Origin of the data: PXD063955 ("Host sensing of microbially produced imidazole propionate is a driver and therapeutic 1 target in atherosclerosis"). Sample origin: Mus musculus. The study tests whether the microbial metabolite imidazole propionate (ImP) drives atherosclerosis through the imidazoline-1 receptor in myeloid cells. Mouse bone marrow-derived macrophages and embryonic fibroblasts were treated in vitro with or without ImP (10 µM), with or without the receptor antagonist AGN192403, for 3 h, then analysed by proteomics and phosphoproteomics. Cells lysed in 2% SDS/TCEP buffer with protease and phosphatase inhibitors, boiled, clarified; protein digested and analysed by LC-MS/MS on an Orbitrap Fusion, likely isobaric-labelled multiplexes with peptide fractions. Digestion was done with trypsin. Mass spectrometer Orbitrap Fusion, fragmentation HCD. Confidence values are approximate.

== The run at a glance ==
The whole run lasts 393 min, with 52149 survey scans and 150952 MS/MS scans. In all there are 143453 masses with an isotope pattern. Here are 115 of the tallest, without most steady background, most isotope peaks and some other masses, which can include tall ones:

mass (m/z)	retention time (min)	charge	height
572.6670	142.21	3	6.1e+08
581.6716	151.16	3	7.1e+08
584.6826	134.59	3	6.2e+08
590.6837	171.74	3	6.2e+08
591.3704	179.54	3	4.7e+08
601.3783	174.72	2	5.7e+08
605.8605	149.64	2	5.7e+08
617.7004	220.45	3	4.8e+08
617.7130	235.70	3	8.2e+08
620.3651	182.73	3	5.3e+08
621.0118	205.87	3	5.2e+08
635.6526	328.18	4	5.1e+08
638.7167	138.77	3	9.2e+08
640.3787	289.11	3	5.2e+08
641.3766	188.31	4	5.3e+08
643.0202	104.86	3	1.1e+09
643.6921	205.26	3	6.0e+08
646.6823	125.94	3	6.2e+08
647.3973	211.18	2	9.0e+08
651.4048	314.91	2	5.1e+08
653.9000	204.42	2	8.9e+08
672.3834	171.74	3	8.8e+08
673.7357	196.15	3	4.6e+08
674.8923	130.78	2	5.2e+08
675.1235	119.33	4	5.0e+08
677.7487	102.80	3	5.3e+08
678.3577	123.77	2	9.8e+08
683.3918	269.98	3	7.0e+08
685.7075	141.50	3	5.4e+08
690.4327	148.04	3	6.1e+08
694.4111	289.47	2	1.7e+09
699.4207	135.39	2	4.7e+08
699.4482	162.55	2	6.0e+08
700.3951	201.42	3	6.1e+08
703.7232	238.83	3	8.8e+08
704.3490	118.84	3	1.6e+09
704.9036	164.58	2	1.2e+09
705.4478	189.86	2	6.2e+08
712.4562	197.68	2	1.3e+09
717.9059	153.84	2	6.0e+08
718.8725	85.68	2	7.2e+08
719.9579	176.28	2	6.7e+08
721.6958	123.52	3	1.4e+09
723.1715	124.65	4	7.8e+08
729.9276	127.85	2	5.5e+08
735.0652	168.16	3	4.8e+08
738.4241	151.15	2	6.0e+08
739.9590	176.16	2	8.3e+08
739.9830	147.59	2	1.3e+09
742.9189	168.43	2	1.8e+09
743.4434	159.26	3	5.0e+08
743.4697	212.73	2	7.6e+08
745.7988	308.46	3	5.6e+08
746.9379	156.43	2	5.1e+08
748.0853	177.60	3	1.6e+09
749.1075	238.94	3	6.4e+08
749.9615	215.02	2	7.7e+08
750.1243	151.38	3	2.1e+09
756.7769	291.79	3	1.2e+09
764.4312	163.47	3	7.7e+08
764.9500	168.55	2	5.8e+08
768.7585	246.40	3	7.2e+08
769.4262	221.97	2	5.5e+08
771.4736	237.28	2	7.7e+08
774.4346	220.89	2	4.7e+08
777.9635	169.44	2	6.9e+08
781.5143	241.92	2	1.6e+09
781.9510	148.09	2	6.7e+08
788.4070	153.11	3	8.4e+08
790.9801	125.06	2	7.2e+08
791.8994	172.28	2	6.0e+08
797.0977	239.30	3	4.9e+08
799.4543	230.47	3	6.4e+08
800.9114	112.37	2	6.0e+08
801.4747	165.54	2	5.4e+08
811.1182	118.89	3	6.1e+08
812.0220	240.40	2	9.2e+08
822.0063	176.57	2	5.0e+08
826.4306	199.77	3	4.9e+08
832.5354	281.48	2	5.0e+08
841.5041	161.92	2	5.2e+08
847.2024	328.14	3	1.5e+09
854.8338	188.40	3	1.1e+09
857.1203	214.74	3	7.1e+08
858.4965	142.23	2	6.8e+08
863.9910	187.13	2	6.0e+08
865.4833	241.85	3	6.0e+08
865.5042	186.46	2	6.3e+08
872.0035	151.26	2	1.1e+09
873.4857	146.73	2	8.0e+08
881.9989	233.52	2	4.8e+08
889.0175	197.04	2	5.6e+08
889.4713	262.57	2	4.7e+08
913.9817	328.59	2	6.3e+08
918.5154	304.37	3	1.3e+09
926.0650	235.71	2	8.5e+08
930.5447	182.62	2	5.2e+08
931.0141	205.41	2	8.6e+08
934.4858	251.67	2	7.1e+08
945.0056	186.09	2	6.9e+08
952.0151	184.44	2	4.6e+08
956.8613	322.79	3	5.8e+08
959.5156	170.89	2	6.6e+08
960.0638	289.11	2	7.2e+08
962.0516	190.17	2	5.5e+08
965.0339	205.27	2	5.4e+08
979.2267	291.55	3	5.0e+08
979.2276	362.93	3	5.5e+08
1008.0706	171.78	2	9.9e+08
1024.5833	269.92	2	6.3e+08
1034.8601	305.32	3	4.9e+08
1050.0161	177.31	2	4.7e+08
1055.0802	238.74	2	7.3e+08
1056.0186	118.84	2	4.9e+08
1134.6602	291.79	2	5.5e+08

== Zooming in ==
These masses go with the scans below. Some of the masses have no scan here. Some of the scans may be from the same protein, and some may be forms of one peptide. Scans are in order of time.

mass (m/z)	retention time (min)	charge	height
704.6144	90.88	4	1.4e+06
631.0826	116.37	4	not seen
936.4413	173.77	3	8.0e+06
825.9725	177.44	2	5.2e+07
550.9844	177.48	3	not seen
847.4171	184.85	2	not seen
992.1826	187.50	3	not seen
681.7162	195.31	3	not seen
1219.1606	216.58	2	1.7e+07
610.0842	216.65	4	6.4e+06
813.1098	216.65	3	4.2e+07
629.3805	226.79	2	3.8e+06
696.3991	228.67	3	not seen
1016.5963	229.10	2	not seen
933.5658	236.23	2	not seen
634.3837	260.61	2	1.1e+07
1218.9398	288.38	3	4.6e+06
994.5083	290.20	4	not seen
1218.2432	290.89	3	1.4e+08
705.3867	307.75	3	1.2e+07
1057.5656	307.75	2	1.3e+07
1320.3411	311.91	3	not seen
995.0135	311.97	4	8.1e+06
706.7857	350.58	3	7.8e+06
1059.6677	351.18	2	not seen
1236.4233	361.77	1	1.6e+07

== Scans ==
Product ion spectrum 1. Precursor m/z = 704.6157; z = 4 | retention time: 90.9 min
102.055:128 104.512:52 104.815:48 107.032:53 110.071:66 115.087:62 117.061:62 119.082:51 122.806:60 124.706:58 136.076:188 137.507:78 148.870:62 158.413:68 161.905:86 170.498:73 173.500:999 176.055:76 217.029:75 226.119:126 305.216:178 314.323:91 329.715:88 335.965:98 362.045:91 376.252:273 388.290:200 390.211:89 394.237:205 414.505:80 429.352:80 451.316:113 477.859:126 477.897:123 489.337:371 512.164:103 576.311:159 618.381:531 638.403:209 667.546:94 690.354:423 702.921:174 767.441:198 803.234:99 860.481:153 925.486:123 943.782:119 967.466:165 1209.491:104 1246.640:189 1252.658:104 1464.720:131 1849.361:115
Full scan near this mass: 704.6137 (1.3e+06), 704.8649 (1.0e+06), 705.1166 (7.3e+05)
Proposed peptide: [TMTpro]-AIEPQK[TMTpro]EEADENYNSVNTR
Match probability: 99%
Could also be: none close
Ion assignments:
390.211: y3
576.311: y5
690.354: y6
967.466: y8
376.252: b1
489.337: b2
618.381: b3
638.403: b6^2+
702.921: b7^2+
767.441: b8^2+
860.481: b10^2+
102.055: imm(E)
136.076: imm(Y)
305.216: cleaved tag

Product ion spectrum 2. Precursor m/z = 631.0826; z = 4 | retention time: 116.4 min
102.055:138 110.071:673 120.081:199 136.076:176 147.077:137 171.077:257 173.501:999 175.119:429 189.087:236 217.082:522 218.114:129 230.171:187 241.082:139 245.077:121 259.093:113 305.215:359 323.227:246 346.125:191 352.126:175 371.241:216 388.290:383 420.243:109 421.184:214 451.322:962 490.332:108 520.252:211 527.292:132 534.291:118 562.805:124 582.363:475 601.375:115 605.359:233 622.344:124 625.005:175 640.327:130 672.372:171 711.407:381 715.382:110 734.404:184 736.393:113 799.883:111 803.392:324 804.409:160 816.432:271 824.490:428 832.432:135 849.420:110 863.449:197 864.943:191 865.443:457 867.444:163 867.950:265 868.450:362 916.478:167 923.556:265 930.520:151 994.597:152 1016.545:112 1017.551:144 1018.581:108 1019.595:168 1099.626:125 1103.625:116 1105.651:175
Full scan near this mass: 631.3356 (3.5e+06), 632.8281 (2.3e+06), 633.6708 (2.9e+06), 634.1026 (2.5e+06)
Proposed peptide: TDEEGK[TMTpro]DVPDHAVLEMK[TMTpro]
Match probability: 99%
Could also be: none close
Ion assignments:
451.322: y1
582.363: y2
711.407: y3
824.490: y4
923.556: y5
994.597: y6
672.372: y9^2+
217.082: b2
346.125: b3
799.883: b12^2+
849.420: b13^2+
189.087: a2
421.184: PDHA internal
520.252: PDHAV internal
605.359: GK[TMTpro]D internal
734.404: EGK[TMTpro]D internal
102.055: imm(E)
110.071: imm(H)
305.215: cleaved tag

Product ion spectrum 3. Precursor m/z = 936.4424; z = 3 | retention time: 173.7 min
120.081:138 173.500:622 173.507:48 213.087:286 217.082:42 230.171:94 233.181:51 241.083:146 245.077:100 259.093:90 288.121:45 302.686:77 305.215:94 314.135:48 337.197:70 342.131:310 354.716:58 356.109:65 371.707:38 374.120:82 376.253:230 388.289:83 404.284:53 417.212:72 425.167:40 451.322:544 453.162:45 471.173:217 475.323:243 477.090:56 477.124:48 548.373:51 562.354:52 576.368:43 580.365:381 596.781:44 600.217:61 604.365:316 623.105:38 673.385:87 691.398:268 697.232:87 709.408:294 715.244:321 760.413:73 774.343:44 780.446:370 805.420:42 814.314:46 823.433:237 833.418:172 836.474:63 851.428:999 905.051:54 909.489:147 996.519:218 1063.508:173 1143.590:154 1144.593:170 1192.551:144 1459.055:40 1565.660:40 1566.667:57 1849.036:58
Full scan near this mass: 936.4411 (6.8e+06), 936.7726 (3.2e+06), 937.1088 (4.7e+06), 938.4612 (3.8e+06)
Proposed peptide: [TMTpro]-AVESC[Carbamidomethyl]PDEEEDVFSEAEEK[TMTpro]
Match probability: 99%
Could also be: none close
Ion assignments:
451.322: y1
580.365: y2
709.408: y3
780.446: y4
909.489: y5
996.519: y6
1143.590: y7
376.253: b1
475.323: b2
604.365: b3
691.398: b4
851.428: b5
1063.508: b7
1192.551: b8
1565.660: b11
562.354: y2-18
673.385: b4-18
833.418: b5-18
576.368: a3
823.433: a5
213.087: PD internal
217.082: ES internal
241.083: EE-18 internal
245.077: DE internal
259.093: EE internal
288.121: SEA internal
342.131: PDE internal
356.109: DEE-18 internal
374.120: DEE internal
471.173: PDEE internal
600.217: PDEEE internal
715.244: PDEEED internal
120.081: imm(F)
305.215: cleaved tag
1144.593: y7 iso1
1566.667: b11 iso1

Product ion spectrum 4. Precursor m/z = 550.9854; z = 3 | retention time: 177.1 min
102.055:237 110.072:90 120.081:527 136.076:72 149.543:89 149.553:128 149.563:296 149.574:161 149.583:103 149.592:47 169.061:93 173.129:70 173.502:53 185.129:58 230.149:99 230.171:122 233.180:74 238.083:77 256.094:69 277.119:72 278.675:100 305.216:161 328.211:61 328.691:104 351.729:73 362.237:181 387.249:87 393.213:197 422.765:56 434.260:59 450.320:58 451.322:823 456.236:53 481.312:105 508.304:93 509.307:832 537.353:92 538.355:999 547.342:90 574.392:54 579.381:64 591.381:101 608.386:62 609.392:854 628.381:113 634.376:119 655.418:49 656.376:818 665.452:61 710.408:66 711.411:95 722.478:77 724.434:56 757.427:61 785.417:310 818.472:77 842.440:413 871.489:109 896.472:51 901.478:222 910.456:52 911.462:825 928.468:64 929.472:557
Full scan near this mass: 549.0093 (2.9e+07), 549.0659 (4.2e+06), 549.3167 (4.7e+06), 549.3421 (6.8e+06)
Proposed peptide: [TMTpro]-GFFEGSIASK[TMTpro]
Match probability: 99%
Could also be: none close
Ion assignments:
451.322: y1
538.355: y2
609.392: y3
722.478: y4
362.237: b1
509.307: b2
656.376: b3
785.417: b4
842.440: b5
929.472: b6
591.381: y3-18
911.462: b6-18
481.312: a2
628.381: a3
757.427: a4
901.478: a6
185.129: IA internal
277.119: FE internal
102.055: imm(E)
120.081: imm(F)
305.216: cleaved tag

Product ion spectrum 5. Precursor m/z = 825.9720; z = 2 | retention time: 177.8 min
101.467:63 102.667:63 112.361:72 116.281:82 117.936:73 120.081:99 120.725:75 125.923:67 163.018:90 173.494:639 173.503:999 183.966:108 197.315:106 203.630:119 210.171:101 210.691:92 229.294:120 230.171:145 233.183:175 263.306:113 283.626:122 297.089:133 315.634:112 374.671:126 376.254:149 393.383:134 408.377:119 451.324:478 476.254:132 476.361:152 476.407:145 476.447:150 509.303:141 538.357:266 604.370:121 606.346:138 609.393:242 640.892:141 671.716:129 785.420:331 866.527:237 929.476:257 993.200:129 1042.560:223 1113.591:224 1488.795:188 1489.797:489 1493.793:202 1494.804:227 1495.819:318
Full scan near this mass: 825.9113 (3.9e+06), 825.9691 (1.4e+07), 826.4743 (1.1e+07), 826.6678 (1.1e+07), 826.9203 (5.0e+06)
The same neutral mass as scan 4, in a different charge state. Recurring here: scan 4's b2, b4, b6, y1, y2 and y3.
Proposed peptide: [TMTpro]-GFFEGSIASK[TMTpro]
Match probability: 99%
Could also be: none close
Ion assignments:
451.324: y1
538.357: y2
609.393: y3
866.527: y6
509.303: b2
785.420: b4
929.476: b6
1042.560: b7
1113.591: b8
120.081: imm(F)

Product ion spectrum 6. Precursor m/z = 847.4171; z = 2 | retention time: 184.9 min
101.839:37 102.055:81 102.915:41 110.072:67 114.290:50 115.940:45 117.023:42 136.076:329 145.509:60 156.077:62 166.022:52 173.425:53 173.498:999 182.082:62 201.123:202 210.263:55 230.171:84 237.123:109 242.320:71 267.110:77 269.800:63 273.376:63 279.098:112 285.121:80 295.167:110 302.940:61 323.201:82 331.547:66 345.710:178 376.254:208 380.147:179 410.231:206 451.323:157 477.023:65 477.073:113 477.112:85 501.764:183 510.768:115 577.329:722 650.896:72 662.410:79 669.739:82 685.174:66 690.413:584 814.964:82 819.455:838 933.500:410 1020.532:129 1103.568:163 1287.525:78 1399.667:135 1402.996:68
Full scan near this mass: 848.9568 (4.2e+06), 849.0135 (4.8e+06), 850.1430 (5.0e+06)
Proposed peptide: [TMTpro]-ASNLENSTYDLY
Match probability: 99%
Could also be: none close
Ion assignments:
182.082: y1
295.167: y2
376.254: b1
577.329: b3
690.413: b4
819.455: b5
933.500: b6
1020.532: b7
1399.667: b10
1103.568: b8-18
279.098: YD internal
380.147: TYD internal
102.055: imm(E)
136.076: imm(Y)

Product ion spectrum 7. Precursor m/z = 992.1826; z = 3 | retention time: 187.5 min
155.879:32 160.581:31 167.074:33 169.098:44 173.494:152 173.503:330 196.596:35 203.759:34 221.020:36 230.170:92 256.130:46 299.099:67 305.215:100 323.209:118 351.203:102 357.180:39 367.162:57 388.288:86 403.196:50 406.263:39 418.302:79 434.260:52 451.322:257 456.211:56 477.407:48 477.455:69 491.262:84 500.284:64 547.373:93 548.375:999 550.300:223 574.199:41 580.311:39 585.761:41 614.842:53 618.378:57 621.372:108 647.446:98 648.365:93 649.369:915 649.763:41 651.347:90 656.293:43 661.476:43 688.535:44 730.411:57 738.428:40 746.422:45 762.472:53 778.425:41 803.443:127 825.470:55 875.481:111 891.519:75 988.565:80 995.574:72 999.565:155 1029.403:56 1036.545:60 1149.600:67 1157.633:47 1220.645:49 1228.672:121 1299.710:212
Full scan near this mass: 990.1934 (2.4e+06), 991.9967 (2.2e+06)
Proposed peptide: [TMTpro]-GGMVPGPVSAAAPASEAAEEEDVPK[TMTpro]
Match probability: 99%
Could also be: none close
Ion assignments:
451.322: y1
548.375: y2
647.446: y3
762.472: y4
891.519: y5
1149.600: y7
1220.645: y8
550.300: b3
649.369: b4
746.422: b5
803.443: b6
999.565: b8
1157.633: b10
1228.672: b11
1299.710: b12
621.372: a4
169.098: AP internal
256.130: PAS internal
351.203: VPGP internal
456.211: PASEA internal
305.215: cleaved tag

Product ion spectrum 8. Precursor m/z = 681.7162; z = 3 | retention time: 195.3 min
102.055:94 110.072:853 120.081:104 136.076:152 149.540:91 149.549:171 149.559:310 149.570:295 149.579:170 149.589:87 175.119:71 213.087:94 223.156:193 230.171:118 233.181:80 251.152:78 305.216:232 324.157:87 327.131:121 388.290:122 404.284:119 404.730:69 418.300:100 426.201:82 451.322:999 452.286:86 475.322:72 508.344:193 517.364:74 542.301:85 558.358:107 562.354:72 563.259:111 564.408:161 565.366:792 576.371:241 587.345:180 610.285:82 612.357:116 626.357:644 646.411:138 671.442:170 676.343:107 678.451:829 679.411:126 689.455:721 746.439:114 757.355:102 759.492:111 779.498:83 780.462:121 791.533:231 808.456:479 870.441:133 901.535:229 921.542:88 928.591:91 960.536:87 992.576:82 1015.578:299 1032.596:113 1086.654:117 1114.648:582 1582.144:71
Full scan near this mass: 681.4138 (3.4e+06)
Proposed peptide: QEAPPSFLPPEASQLK[TMTpro]
Match probability: 70%
Could also be: none close
Ion assignments:
451.322: y1
564.408: y2
779.498: y4
587.345: y8^2+
426.201: b4
610.285: b6
757.355: b7
870.441: b8
102.055: imm(E)
120.081: imm(F)
305.216: cleaved tag

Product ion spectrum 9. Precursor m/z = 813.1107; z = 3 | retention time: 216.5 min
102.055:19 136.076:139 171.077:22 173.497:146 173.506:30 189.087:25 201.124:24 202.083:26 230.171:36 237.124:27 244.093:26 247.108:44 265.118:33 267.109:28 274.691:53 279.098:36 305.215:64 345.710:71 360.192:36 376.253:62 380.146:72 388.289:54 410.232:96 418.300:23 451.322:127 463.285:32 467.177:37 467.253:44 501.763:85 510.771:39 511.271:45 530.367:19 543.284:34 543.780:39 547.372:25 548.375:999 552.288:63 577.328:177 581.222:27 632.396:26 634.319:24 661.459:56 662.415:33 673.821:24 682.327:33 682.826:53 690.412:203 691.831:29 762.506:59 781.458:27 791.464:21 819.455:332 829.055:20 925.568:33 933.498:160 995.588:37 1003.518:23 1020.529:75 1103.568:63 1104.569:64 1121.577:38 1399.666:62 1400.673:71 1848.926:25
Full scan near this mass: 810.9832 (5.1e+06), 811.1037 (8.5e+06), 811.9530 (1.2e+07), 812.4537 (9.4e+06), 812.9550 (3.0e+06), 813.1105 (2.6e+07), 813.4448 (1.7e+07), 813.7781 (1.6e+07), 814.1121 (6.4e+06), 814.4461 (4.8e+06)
Compared with scan 6, this peptide measures about 743.49 Da heavier. The peaks in common include that scan's b1, b3, b4, b5, b6, b7 and b10. Shifted by that mass: scan 6's y1 to 925.568 (y5 here).
Proposed peptide: [TMTpro]-ASNLENSTYDLYTIPK[TMTpro]
Match probability: 99%
Could also be: none close
Ion assignments:
451.322: y1
548.375: y2
274.691: y2^2+
661.459: y3
762.506: y4
925.568: y5
376.253: b1
463.285: b2
577.328: b3
690.412: b4
819.455: b5
933.498: b6
1020.529: b7
1121.577: b8
1399.666: b10
530.367: y2-18
1103.568: b8-18
662.415: a4
791.464: a5
171.077: ST-18 internal
189.087: ST internal
202.083: SN internal
237.124: TY-28 internal
244.093: EN internal
247.108: TY-18 internal
265.118: TY internal
279.098: YD internal
380.146: TYD internal
467.177: STYD internal
102.055: imm(E)
136.076: imm(Y)
305.215: cleaved tag
1104.569: b8-18 iso1
1400.673: b10 iso1

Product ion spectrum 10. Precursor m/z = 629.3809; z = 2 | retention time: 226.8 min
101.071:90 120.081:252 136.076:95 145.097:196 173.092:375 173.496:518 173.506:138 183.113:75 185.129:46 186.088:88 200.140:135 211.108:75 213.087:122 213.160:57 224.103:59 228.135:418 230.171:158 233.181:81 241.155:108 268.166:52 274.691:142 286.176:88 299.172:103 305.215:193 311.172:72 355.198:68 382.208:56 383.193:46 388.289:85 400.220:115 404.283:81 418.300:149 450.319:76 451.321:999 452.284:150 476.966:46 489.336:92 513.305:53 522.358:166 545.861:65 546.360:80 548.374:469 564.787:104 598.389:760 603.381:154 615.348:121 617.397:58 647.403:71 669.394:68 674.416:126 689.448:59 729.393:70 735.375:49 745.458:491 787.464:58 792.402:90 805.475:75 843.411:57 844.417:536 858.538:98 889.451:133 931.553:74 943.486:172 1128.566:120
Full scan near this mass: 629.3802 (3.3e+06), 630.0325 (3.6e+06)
Proposed peptide: TALNLFFK[TMTpro]
Match probability: 99%
Could also be: none close
Ion assignments:
451.321: y1
598.389: y2
745.458: y3
858.538: y4
173.092: b2
286.176: b3
400.220: b4
513.305: b5
268.166: b3-18
382.208: b4-18
383.193: b4-17
145.097: a2
299.172: ALN internal
120.081: imm(F)
305.215: cleaved tag

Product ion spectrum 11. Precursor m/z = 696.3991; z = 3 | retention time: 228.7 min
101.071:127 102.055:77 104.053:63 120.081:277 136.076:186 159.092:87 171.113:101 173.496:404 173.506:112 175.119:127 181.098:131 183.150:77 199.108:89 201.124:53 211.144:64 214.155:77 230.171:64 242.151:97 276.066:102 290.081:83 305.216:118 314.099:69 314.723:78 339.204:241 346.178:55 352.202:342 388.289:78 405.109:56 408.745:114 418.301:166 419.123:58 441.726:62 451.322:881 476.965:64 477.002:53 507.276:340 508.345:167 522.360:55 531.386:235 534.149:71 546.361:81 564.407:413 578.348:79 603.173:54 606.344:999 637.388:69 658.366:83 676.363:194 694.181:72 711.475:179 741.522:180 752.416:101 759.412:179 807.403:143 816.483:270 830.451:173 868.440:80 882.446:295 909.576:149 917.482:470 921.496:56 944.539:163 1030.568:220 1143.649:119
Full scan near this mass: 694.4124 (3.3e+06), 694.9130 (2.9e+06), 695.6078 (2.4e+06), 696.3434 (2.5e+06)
Proposed peptide: [TMTpro]-SDVPIQLLSATNQIQR
Match probability: 99%
Could also be: none close
Ion assignments:
175.119: y1
658.366: y5
759.412: y6
830.451: y7
917.482: y8
1030.568: y9
1143.649: y10
507.276: b2
606.344: b3
816.483: b5
944.539: b6
578.348: a3
339.204: PIQ internal
101.071: imm(Q)
305.216: cleaved tag

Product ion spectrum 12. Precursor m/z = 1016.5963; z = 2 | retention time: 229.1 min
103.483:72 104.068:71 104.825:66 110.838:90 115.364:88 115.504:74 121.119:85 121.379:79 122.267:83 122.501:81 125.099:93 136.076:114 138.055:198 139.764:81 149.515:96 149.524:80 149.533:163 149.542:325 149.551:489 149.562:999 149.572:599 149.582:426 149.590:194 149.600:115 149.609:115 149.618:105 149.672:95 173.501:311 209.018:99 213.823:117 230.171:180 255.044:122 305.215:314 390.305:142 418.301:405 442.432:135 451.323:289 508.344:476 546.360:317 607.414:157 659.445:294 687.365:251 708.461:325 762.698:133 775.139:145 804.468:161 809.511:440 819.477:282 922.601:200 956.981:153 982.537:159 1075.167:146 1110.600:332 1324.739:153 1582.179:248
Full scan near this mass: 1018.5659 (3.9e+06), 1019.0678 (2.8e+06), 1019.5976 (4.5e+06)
Proposed peptide: [TMTpro]-LQLC[Carbamidomethyl]YQLTTVGK[TMTpro]
Match probability: 99%
Could also be: none close
Ion assignments:
451.323: y1
508.344: y2
607.414: y3
708.461: y4
809.511: y5
922.601: y6
418.301: b1
546.360: b2
659.445: b3
819.477: b4
982.537: b5
1110.600: b6
1324.739: b8
390.305: a1
136.076: imm(Y)
305.215: cleaved tag

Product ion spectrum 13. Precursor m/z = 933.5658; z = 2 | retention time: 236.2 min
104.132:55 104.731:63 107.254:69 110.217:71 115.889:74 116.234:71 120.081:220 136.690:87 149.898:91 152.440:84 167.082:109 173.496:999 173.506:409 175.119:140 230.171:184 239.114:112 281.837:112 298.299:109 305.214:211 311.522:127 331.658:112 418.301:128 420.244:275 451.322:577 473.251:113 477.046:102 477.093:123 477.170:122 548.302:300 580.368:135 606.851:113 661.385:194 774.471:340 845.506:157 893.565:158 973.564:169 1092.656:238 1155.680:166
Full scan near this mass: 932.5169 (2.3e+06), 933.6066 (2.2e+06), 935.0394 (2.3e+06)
Proposed peptide: [TMTpro]-DQLIAQSLLEK[TMTpro]
Match probability: 99%
Could also be: none close
Ion assignments:
451.322: y1
580.368: y2
893.565: y5
1092.656: y7
420.244: b1
548.302: b2
661.385: b3
774.471: b4
845.506: b5
973.564: b6
1155.680: b8-18
305.214: cleaved tag

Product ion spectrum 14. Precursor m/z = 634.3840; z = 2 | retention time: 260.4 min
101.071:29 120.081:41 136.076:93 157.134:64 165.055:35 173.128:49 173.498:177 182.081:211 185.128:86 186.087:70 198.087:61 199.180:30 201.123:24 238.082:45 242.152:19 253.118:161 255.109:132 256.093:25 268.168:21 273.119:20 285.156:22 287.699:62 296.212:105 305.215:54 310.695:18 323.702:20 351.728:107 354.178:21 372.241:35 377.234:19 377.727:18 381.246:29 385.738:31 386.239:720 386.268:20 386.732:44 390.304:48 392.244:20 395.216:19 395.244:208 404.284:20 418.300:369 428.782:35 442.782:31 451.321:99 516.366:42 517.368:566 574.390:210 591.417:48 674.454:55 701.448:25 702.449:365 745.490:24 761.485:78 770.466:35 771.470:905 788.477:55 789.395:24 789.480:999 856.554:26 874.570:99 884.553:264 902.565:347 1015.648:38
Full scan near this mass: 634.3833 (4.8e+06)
Proposed peptide: [TMTpro]-LVGQSIIAY
Match probability: 99%
Could also be: none close
Ion assignments:
182.081: y1
253.118: y2
418.300: b1
517.368: b2
574.390: b3
702.449: b4
789.480: b5
902.565: b6
1015.648: b7
771.470: b5-18
884.553: b6-18
390.304: a1
674.454: a4
761.485: a5
874.570: a6
157.134: IA-28 internal
173.128: SI-28 internal
185.128: IA internal
186.087: GQ internal
201.123: SI internal
255.109: GQS-18 internal
273.119: GQS internal
285.156: VGQ internal
101.071: imm(Q)
136.076: imm(Y)
305.215: cleaved tag

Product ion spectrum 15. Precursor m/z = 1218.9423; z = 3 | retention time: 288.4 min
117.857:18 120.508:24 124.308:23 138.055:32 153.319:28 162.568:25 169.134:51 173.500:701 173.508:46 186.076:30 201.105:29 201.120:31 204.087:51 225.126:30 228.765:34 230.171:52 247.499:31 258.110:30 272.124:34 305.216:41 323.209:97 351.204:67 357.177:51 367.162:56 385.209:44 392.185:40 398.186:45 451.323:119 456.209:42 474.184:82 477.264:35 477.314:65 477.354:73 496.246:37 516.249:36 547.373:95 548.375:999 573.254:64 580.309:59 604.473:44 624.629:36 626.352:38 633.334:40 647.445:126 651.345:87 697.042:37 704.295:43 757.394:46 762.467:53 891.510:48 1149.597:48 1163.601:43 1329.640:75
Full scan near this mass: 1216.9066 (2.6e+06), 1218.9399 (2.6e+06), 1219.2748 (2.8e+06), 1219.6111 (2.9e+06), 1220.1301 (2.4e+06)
Compared with scan 7, this peptide measures about 680.28 Da heavier. The peaks in common include that scan's y1, y2, y3, y4, y5 and y7. Shifted by that mass: that scan's b4 to 1329.640 (b13 here).
Proposed peptide: IQDVGLMPMGGMVPGPVSAAAPASEAAEEEDVPK[TMTpro]
Match probability: 90%
Could also be: none close
Ion assignments:
451.323: y1
548.375: y2
647.445: y3
762.467: y4
891.510: y5
1149.597: y7
1163.601: y21^2+
357.177: b3
626.352: b6
757.394: b7
1329.640: b13
225.126: b2-17
496.246: b5-17
272.124: DVG internal
351.204: VPGP internal
385.209: DVGL internal
456.209: PASEA internal
474.184: PMGGM internal
573.254: PMGGMV internal
305.216: cleaved tag

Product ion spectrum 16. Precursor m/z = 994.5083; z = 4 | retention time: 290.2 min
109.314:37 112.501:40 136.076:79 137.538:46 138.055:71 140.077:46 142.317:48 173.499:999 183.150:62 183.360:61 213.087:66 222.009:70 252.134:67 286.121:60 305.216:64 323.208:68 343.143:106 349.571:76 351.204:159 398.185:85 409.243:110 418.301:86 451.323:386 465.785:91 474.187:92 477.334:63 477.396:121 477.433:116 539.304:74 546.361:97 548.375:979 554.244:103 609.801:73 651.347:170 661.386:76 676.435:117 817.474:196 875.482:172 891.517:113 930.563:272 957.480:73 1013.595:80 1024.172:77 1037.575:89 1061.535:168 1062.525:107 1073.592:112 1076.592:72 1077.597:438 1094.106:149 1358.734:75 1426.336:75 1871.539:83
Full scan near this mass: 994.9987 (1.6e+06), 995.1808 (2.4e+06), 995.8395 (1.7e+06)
Against scan 15, this peptide measures about 320.20 Da heavier. The peaks in common include scan 15's y1, y2 and y5. Moved by the same mass: scan 15's b7 to 1077.597.
Proposed peptide: [TMTpro]-IQDVGLM[Oxidation]PMGGMVPGPVSAAAPASEAAEEEDVPK[TMTpro]
Match probability: 90%
Could also be: none close
Ion assignments:
451.323: y1
548.375: y2
891.517: y5
418.301: b1
546.361: b2
661.386: b3
817.474: b5
930.563: b6
1077.597: b7
1013.595: b7-64
252.134: PGP internal
286.121: PMG internal
343.143: PMGG internal
351.204: VPGP internal
474.187: PMGGM internal
305.216: cleaved tag

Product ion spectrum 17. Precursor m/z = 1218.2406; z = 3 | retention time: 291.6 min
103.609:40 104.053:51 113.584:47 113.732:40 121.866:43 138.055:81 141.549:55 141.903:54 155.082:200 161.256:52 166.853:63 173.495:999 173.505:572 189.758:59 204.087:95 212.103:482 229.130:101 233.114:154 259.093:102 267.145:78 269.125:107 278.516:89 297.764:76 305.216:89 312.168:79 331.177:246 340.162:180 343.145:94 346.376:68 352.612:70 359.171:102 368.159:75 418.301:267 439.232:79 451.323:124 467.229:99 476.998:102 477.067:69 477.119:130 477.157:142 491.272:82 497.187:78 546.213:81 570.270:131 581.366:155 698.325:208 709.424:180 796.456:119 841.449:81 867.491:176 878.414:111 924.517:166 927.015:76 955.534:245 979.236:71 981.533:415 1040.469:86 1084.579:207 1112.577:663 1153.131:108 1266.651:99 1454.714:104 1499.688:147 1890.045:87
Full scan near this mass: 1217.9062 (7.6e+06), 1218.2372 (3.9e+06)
Proposed peptide: not identified
Several fragments fit a peptide of similar m/z: [TMTpro]-LYQSAGGMPGGMPGGFPGGGAPPSGGASSGPTIEEVD/3 at m/z 1217.58, with y2 233.114, b2 581.366, b3 709.424, b4 796.456, b5 867.491, b6 924.517, b7 981.533, b8 1112.577, b10 1266.651, b12 1454.714, y16 1499.688

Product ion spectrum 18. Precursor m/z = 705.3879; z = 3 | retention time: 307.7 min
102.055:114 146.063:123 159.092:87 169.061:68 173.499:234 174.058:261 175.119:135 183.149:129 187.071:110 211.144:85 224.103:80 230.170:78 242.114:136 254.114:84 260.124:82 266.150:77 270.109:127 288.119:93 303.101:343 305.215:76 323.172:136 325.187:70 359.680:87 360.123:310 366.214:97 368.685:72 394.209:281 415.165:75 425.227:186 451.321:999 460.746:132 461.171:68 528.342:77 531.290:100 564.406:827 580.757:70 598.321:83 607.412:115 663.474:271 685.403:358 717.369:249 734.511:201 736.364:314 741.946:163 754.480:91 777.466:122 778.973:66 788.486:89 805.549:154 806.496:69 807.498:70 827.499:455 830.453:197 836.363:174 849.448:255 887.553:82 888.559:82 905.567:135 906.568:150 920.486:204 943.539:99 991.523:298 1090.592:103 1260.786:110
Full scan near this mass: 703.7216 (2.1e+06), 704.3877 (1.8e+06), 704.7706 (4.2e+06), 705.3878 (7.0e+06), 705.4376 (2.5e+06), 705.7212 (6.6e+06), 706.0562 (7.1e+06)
Proposed peptide: [Acetyl]-MEGTPPGAAPSSALAAVLK[TMTpro]
Match probability: 99%
Could also be: none close
Ion assignments:
451.321: y1
564.406: y2
663.474: y3
734.511: y4
805.549: y5
1260.786: y10
778.973: y14^2+
827.499: y15^2+
174.058: b1
303.101: b2
360.123: b3
461.171: b4
836.363: b9-18
146.063: a1
169.061: EG-18 internal
187.071: EG internal
270.109: EGT-18 internal
288.119: EGT internal
323.172: PPGA internal
394.209: PPGAA internal
102.055: imm(E)
305.215: cleaved tag

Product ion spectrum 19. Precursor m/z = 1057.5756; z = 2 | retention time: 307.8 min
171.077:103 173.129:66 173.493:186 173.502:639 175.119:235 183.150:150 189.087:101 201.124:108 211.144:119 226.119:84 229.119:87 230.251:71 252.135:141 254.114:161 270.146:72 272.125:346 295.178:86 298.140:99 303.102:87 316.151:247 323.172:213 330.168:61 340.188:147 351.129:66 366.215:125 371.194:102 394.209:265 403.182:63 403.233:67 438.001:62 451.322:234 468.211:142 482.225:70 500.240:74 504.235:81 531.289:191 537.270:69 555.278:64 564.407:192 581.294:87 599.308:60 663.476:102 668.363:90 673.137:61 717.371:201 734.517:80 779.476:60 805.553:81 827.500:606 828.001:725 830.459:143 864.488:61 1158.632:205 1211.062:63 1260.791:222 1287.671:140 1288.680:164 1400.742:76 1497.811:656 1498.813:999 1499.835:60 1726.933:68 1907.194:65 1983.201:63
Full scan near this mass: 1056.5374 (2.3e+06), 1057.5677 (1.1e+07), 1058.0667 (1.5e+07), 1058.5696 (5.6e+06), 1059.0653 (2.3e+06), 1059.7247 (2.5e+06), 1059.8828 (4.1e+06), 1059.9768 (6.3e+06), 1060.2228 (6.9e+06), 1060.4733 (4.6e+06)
The same neutral mass as scan 18, at another charge and at about the same time. Recurring here: scan 18's b2, y1, y2, y3, y4, y5, y10 and y15^2+.
Proposed peptide: [Acetyl]-MEGTPPGAAPSSALAAVLK[TMTpro]
Match probability: 90%
Could also be: none close
Ion assignments:
451.322: y1
564.407: y2
663.476: y3
734.517: y4
805.553: y5
1260.791: y10
827.500: y15^2+
303.102: b2
828.001: y15^2+ iso1

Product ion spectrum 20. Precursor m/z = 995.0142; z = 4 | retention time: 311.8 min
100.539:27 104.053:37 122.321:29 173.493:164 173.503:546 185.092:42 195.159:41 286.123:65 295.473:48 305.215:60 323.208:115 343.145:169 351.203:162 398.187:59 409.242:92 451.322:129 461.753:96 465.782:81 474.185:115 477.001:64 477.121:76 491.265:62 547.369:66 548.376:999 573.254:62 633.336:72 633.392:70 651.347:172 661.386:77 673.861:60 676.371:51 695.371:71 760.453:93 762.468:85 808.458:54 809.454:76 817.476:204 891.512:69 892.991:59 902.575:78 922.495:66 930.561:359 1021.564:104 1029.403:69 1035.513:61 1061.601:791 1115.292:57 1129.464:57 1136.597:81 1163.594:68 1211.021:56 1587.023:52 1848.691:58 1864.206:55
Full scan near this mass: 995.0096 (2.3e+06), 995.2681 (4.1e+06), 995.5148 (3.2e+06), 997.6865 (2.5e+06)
Proposed peptide: [TMTpro]-IQDVGLMPMGGM[Oxidation]VPGPVSAAAPASEAAEEEDVPK[TMTpro] selected as M+2
Match probability: 65%
Could also be: [TMTpro]-IQDVGLMPMGGMVP[Oxidation]GPVSAAAPASEAAEEEDVPK[TMTpro] selected as M+2 - 15%; [TMTpro]-IQDVGLMPM[Oxidation]GGMVPGPVSAAAPASEAAEEEDVPK[TMTpro] selected as M+2 - 10%
The peaks do not settle the modification site.
Ion assignments (top candidate):
451.322: y1
548.376: y2
762.468: y4
891.512: y5
1163.594: y21^2+
661.386: b3
760.453: b4
817.476: b5
930.561: b6
1061.601: b7
633.392: a3
286.123: PMG internal
343.145: PMGG internal
351.203: VPGP internal
104.053: imm(M)
305.215: cleaved tag

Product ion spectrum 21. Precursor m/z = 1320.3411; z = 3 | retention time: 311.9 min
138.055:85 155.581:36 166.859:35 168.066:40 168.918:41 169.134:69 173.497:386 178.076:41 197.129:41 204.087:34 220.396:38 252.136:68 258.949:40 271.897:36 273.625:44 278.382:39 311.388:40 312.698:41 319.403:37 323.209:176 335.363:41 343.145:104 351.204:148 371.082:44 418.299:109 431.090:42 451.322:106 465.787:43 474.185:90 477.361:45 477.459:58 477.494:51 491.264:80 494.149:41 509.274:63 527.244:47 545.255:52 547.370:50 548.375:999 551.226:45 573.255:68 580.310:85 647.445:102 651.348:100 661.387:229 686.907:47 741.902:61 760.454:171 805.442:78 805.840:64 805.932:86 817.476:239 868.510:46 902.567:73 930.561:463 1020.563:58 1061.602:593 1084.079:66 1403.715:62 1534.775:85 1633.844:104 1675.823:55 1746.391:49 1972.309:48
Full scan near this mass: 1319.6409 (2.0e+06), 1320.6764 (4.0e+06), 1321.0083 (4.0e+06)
Against scan 15, the neutral mass is about 304.20 Da heavier. Recurring here: that scan's y1, y2 and y3. Moved by the same mass: scan 15's b3 to 661.387, b6 to 930.561, b7 to 1061.602, b13 to 1633.844.
Proposed peptide: [TMTpro]-IQDVGLMPMGGMVPGPVSAAAPASEAAEEEDVPK[TMTpro]
Match probability: 90%
Could also be: none close
Ion assignments:
451.322: y1
548.375: y2
647.445: y3
1020.563: y6
1675.823: y13
418.299: b1
661.387: b3
760.454: b4
817.476: b5
930.561: b6
1061.602: b7
1534.775: b12
1633.844: b13
902.567: a6
169.134: VP-28 internal
197.129: VP internal
252.136: PGP internal
343.145: PMGG internal
351.204: VPGP internal
474.185: PMGGM internal
509.274: PGPVSA internal
527.244: PASEAA internal
573.255: PMGGMV internal

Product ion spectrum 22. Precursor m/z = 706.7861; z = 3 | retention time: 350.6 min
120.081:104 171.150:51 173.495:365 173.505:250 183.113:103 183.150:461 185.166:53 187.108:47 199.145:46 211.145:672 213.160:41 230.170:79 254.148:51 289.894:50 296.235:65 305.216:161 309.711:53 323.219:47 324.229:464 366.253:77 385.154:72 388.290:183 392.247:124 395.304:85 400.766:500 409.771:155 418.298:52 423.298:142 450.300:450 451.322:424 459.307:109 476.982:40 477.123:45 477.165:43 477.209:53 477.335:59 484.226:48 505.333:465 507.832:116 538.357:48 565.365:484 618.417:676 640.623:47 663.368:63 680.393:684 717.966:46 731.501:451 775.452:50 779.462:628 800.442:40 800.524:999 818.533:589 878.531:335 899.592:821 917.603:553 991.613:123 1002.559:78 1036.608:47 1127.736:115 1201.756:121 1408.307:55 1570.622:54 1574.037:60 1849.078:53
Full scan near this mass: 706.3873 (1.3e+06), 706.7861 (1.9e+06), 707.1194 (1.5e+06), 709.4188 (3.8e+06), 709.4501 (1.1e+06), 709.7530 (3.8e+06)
Proposed peptide: [TMTpro]-SILLSVPLLVVDNK[TMTpro]
Match probability: 99%
Could also be: none close
Ion assignments:
451.322: y1
565.365: y2
680.393: y3
779.462: y4
878.531: y5
991.613: y6
1201.756: y8
392.247: b1
505.333: b2
618.417: b3
731.501: b4
818.533: b5
917.603: b6
1127.736: b8
663.368: y3-17
800.524: b5-18
899.592: b6-18
477.335: a2
171.150: VV-28 internal
183.150: PL-28 internal
185.166: LV-28 internal
187.108: SV internal
199.145: VV internal
211.145: PL internal
213.160: LV internal
324.229: PLL internal
423.298: VPLL internal
305.216: cleaved tag

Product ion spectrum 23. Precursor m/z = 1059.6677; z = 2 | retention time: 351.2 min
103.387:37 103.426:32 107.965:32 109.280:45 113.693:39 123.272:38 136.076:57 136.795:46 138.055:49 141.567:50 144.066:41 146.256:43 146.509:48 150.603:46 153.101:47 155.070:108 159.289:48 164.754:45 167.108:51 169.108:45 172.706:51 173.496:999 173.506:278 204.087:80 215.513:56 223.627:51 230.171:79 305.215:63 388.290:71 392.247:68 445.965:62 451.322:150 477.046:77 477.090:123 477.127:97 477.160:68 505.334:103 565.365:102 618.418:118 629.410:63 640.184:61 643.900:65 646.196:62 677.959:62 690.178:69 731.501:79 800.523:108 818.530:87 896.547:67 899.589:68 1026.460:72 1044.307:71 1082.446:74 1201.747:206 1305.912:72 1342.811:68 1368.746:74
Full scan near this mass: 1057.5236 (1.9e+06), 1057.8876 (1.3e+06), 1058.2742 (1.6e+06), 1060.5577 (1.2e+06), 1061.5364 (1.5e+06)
Same neutral mass as scan 22, at another charge. The peaks in common include that scan's b1, b2, b3, b4, b5, y1, y2 and y8.
Proposed peptide: [TMTpro]-SILLSVPLLVVDNK[TMTpro]
Match probability: 90%
Could also be: none close
Ion assignments:
451.322: y1
565.365: y2
1201.747: y8
392.247: b1
505.334: b2
618.418: b3
731.501: b4
818.530: b5
800.523: b5-18
899.589: b6-18
305.215: cleaved tag

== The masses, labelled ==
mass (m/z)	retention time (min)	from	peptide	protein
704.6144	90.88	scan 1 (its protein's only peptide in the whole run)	[TMTpro]-AIEPQK[TMTpro]EEADENYNSVNTR	Stx4 (rests on one peptide)
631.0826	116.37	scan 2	TDEEGK[TMTpro]DVPDHAVLEMK[TMTpro]	Hnrnpul1
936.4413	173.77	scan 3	[TMTpro]-AVESC[Carbamidomethyl]PDEEEDVFSEAEEK[TMTpro]	Arhgef18
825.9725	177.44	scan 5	[TMTpro]-GFFEGSIASK[TMTpro]	Copa
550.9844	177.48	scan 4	[TMTpro]-GFFEGSIASK[TMTpro]	Copa
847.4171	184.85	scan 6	[TMTpro]-ASNLENSTYDLY	Copa
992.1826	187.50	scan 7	[TMTpro]-GGMVPGPVSAAAPASEAAEEEDVPK[TMTpro]	Mrpl12
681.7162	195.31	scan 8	QEAPPSFLPPEASQLK[TMTpro] (uncertain)	Hnrnpul1, if the peptide is right
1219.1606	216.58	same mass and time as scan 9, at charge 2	[TMTpro]-ASNLENSTYDLYTIPK[TMTpro]	Copa
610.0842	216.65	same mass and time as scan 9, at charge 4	[TMTpro]-ASNLENSTYDLYTIPK[TMTpro]	Copa
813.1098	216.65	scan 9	[TMTpro]-ASNLENSTYDLYTIPK[TMTpro]	Copa
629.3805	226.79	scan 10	TALNLFFK[TMTpro]	Copa
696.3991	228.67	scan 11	[TMTpro]-SDVPIQLLSATNQIQR	Arhgef18
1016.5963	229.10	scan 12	[TMTpro]-LQLC[Carbamidomethyl]YQLTTVGK[TMTpro]	Copa
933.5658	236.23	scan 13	[TMTpro]-DQLIAQSLLEK[TMTpro]	Arhgef18
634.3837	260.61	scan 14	[TMTpro]-LVGQSIIAY	Copa
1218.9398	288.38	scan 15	IQDVGLMPMGGMVPGPVSAAAPASEAAEEEDVPK[TMTpro]	Mrpl12
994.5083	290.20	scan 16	[TMTpro]-IQDVGLM[Oxidation]PMGGMVPGPVSAAAPASEAAEEEDVPK[TMTpro]	Mrpl12
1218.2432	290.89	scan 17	unlabelled	-
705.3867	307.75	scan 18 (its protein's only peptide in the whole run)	[Acetyl]-MEGTPPGAAPSSALAAVLK[TMTpro]	Dhps (rests on one peptide)
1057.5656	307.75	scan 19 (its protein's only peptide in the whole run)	[Acetyl]-MEGTPPGAAPSSALAAVLK[TMTpro]	Dhps (rests on one peptide)
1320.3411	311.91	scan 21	[TMTpro]-IQDVGLMPMGGMVPGPVSAAAPASEAAEEEDVPK[TMTpro]	Mrpl12
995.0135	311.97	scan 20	[TMTpro]-IQDVGLMPMGGM[Oxidation]VPGPVSAAAPASEAAEEEDVPK[TMTpro] selected as M+2 (site uncertain)	Mrpl12
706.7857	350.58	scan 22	[TMTpro]-SILLSVPLLVVDNK[TMTpro]	Copa
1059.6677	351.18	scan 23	[TMTpro]-SILLSVPLLVVDNK[TMTpro]	Copa
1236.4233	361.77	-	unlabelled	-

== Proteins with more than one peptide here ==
- Scans 3, 11 and 13: 3 peptides of Rho guanine nucleotide exchange factor 18 (Arhgef18, Q6P9R4). These scans cover residues 823-841, 862-872 and 1259-1274 of its 1405 residues.
- Scans 4, 5, 6, 9, 10, 12, 14, 22 and 23: 7 peptides of Coatomer subunit alpha (Copa, Q8CIE6). These scans cover residues 383-398, 620-628, 816-825, 1010-1021, 1031-1044 and 1107-1114 of its 1224 residues.
- Scans 7, 15, 16, 20 and 21: 2 peptides of Large ribosomal subunit protein bL12m (Mrpl12, Q9DB15). These scans cover residues 93-126 of its 201 residues.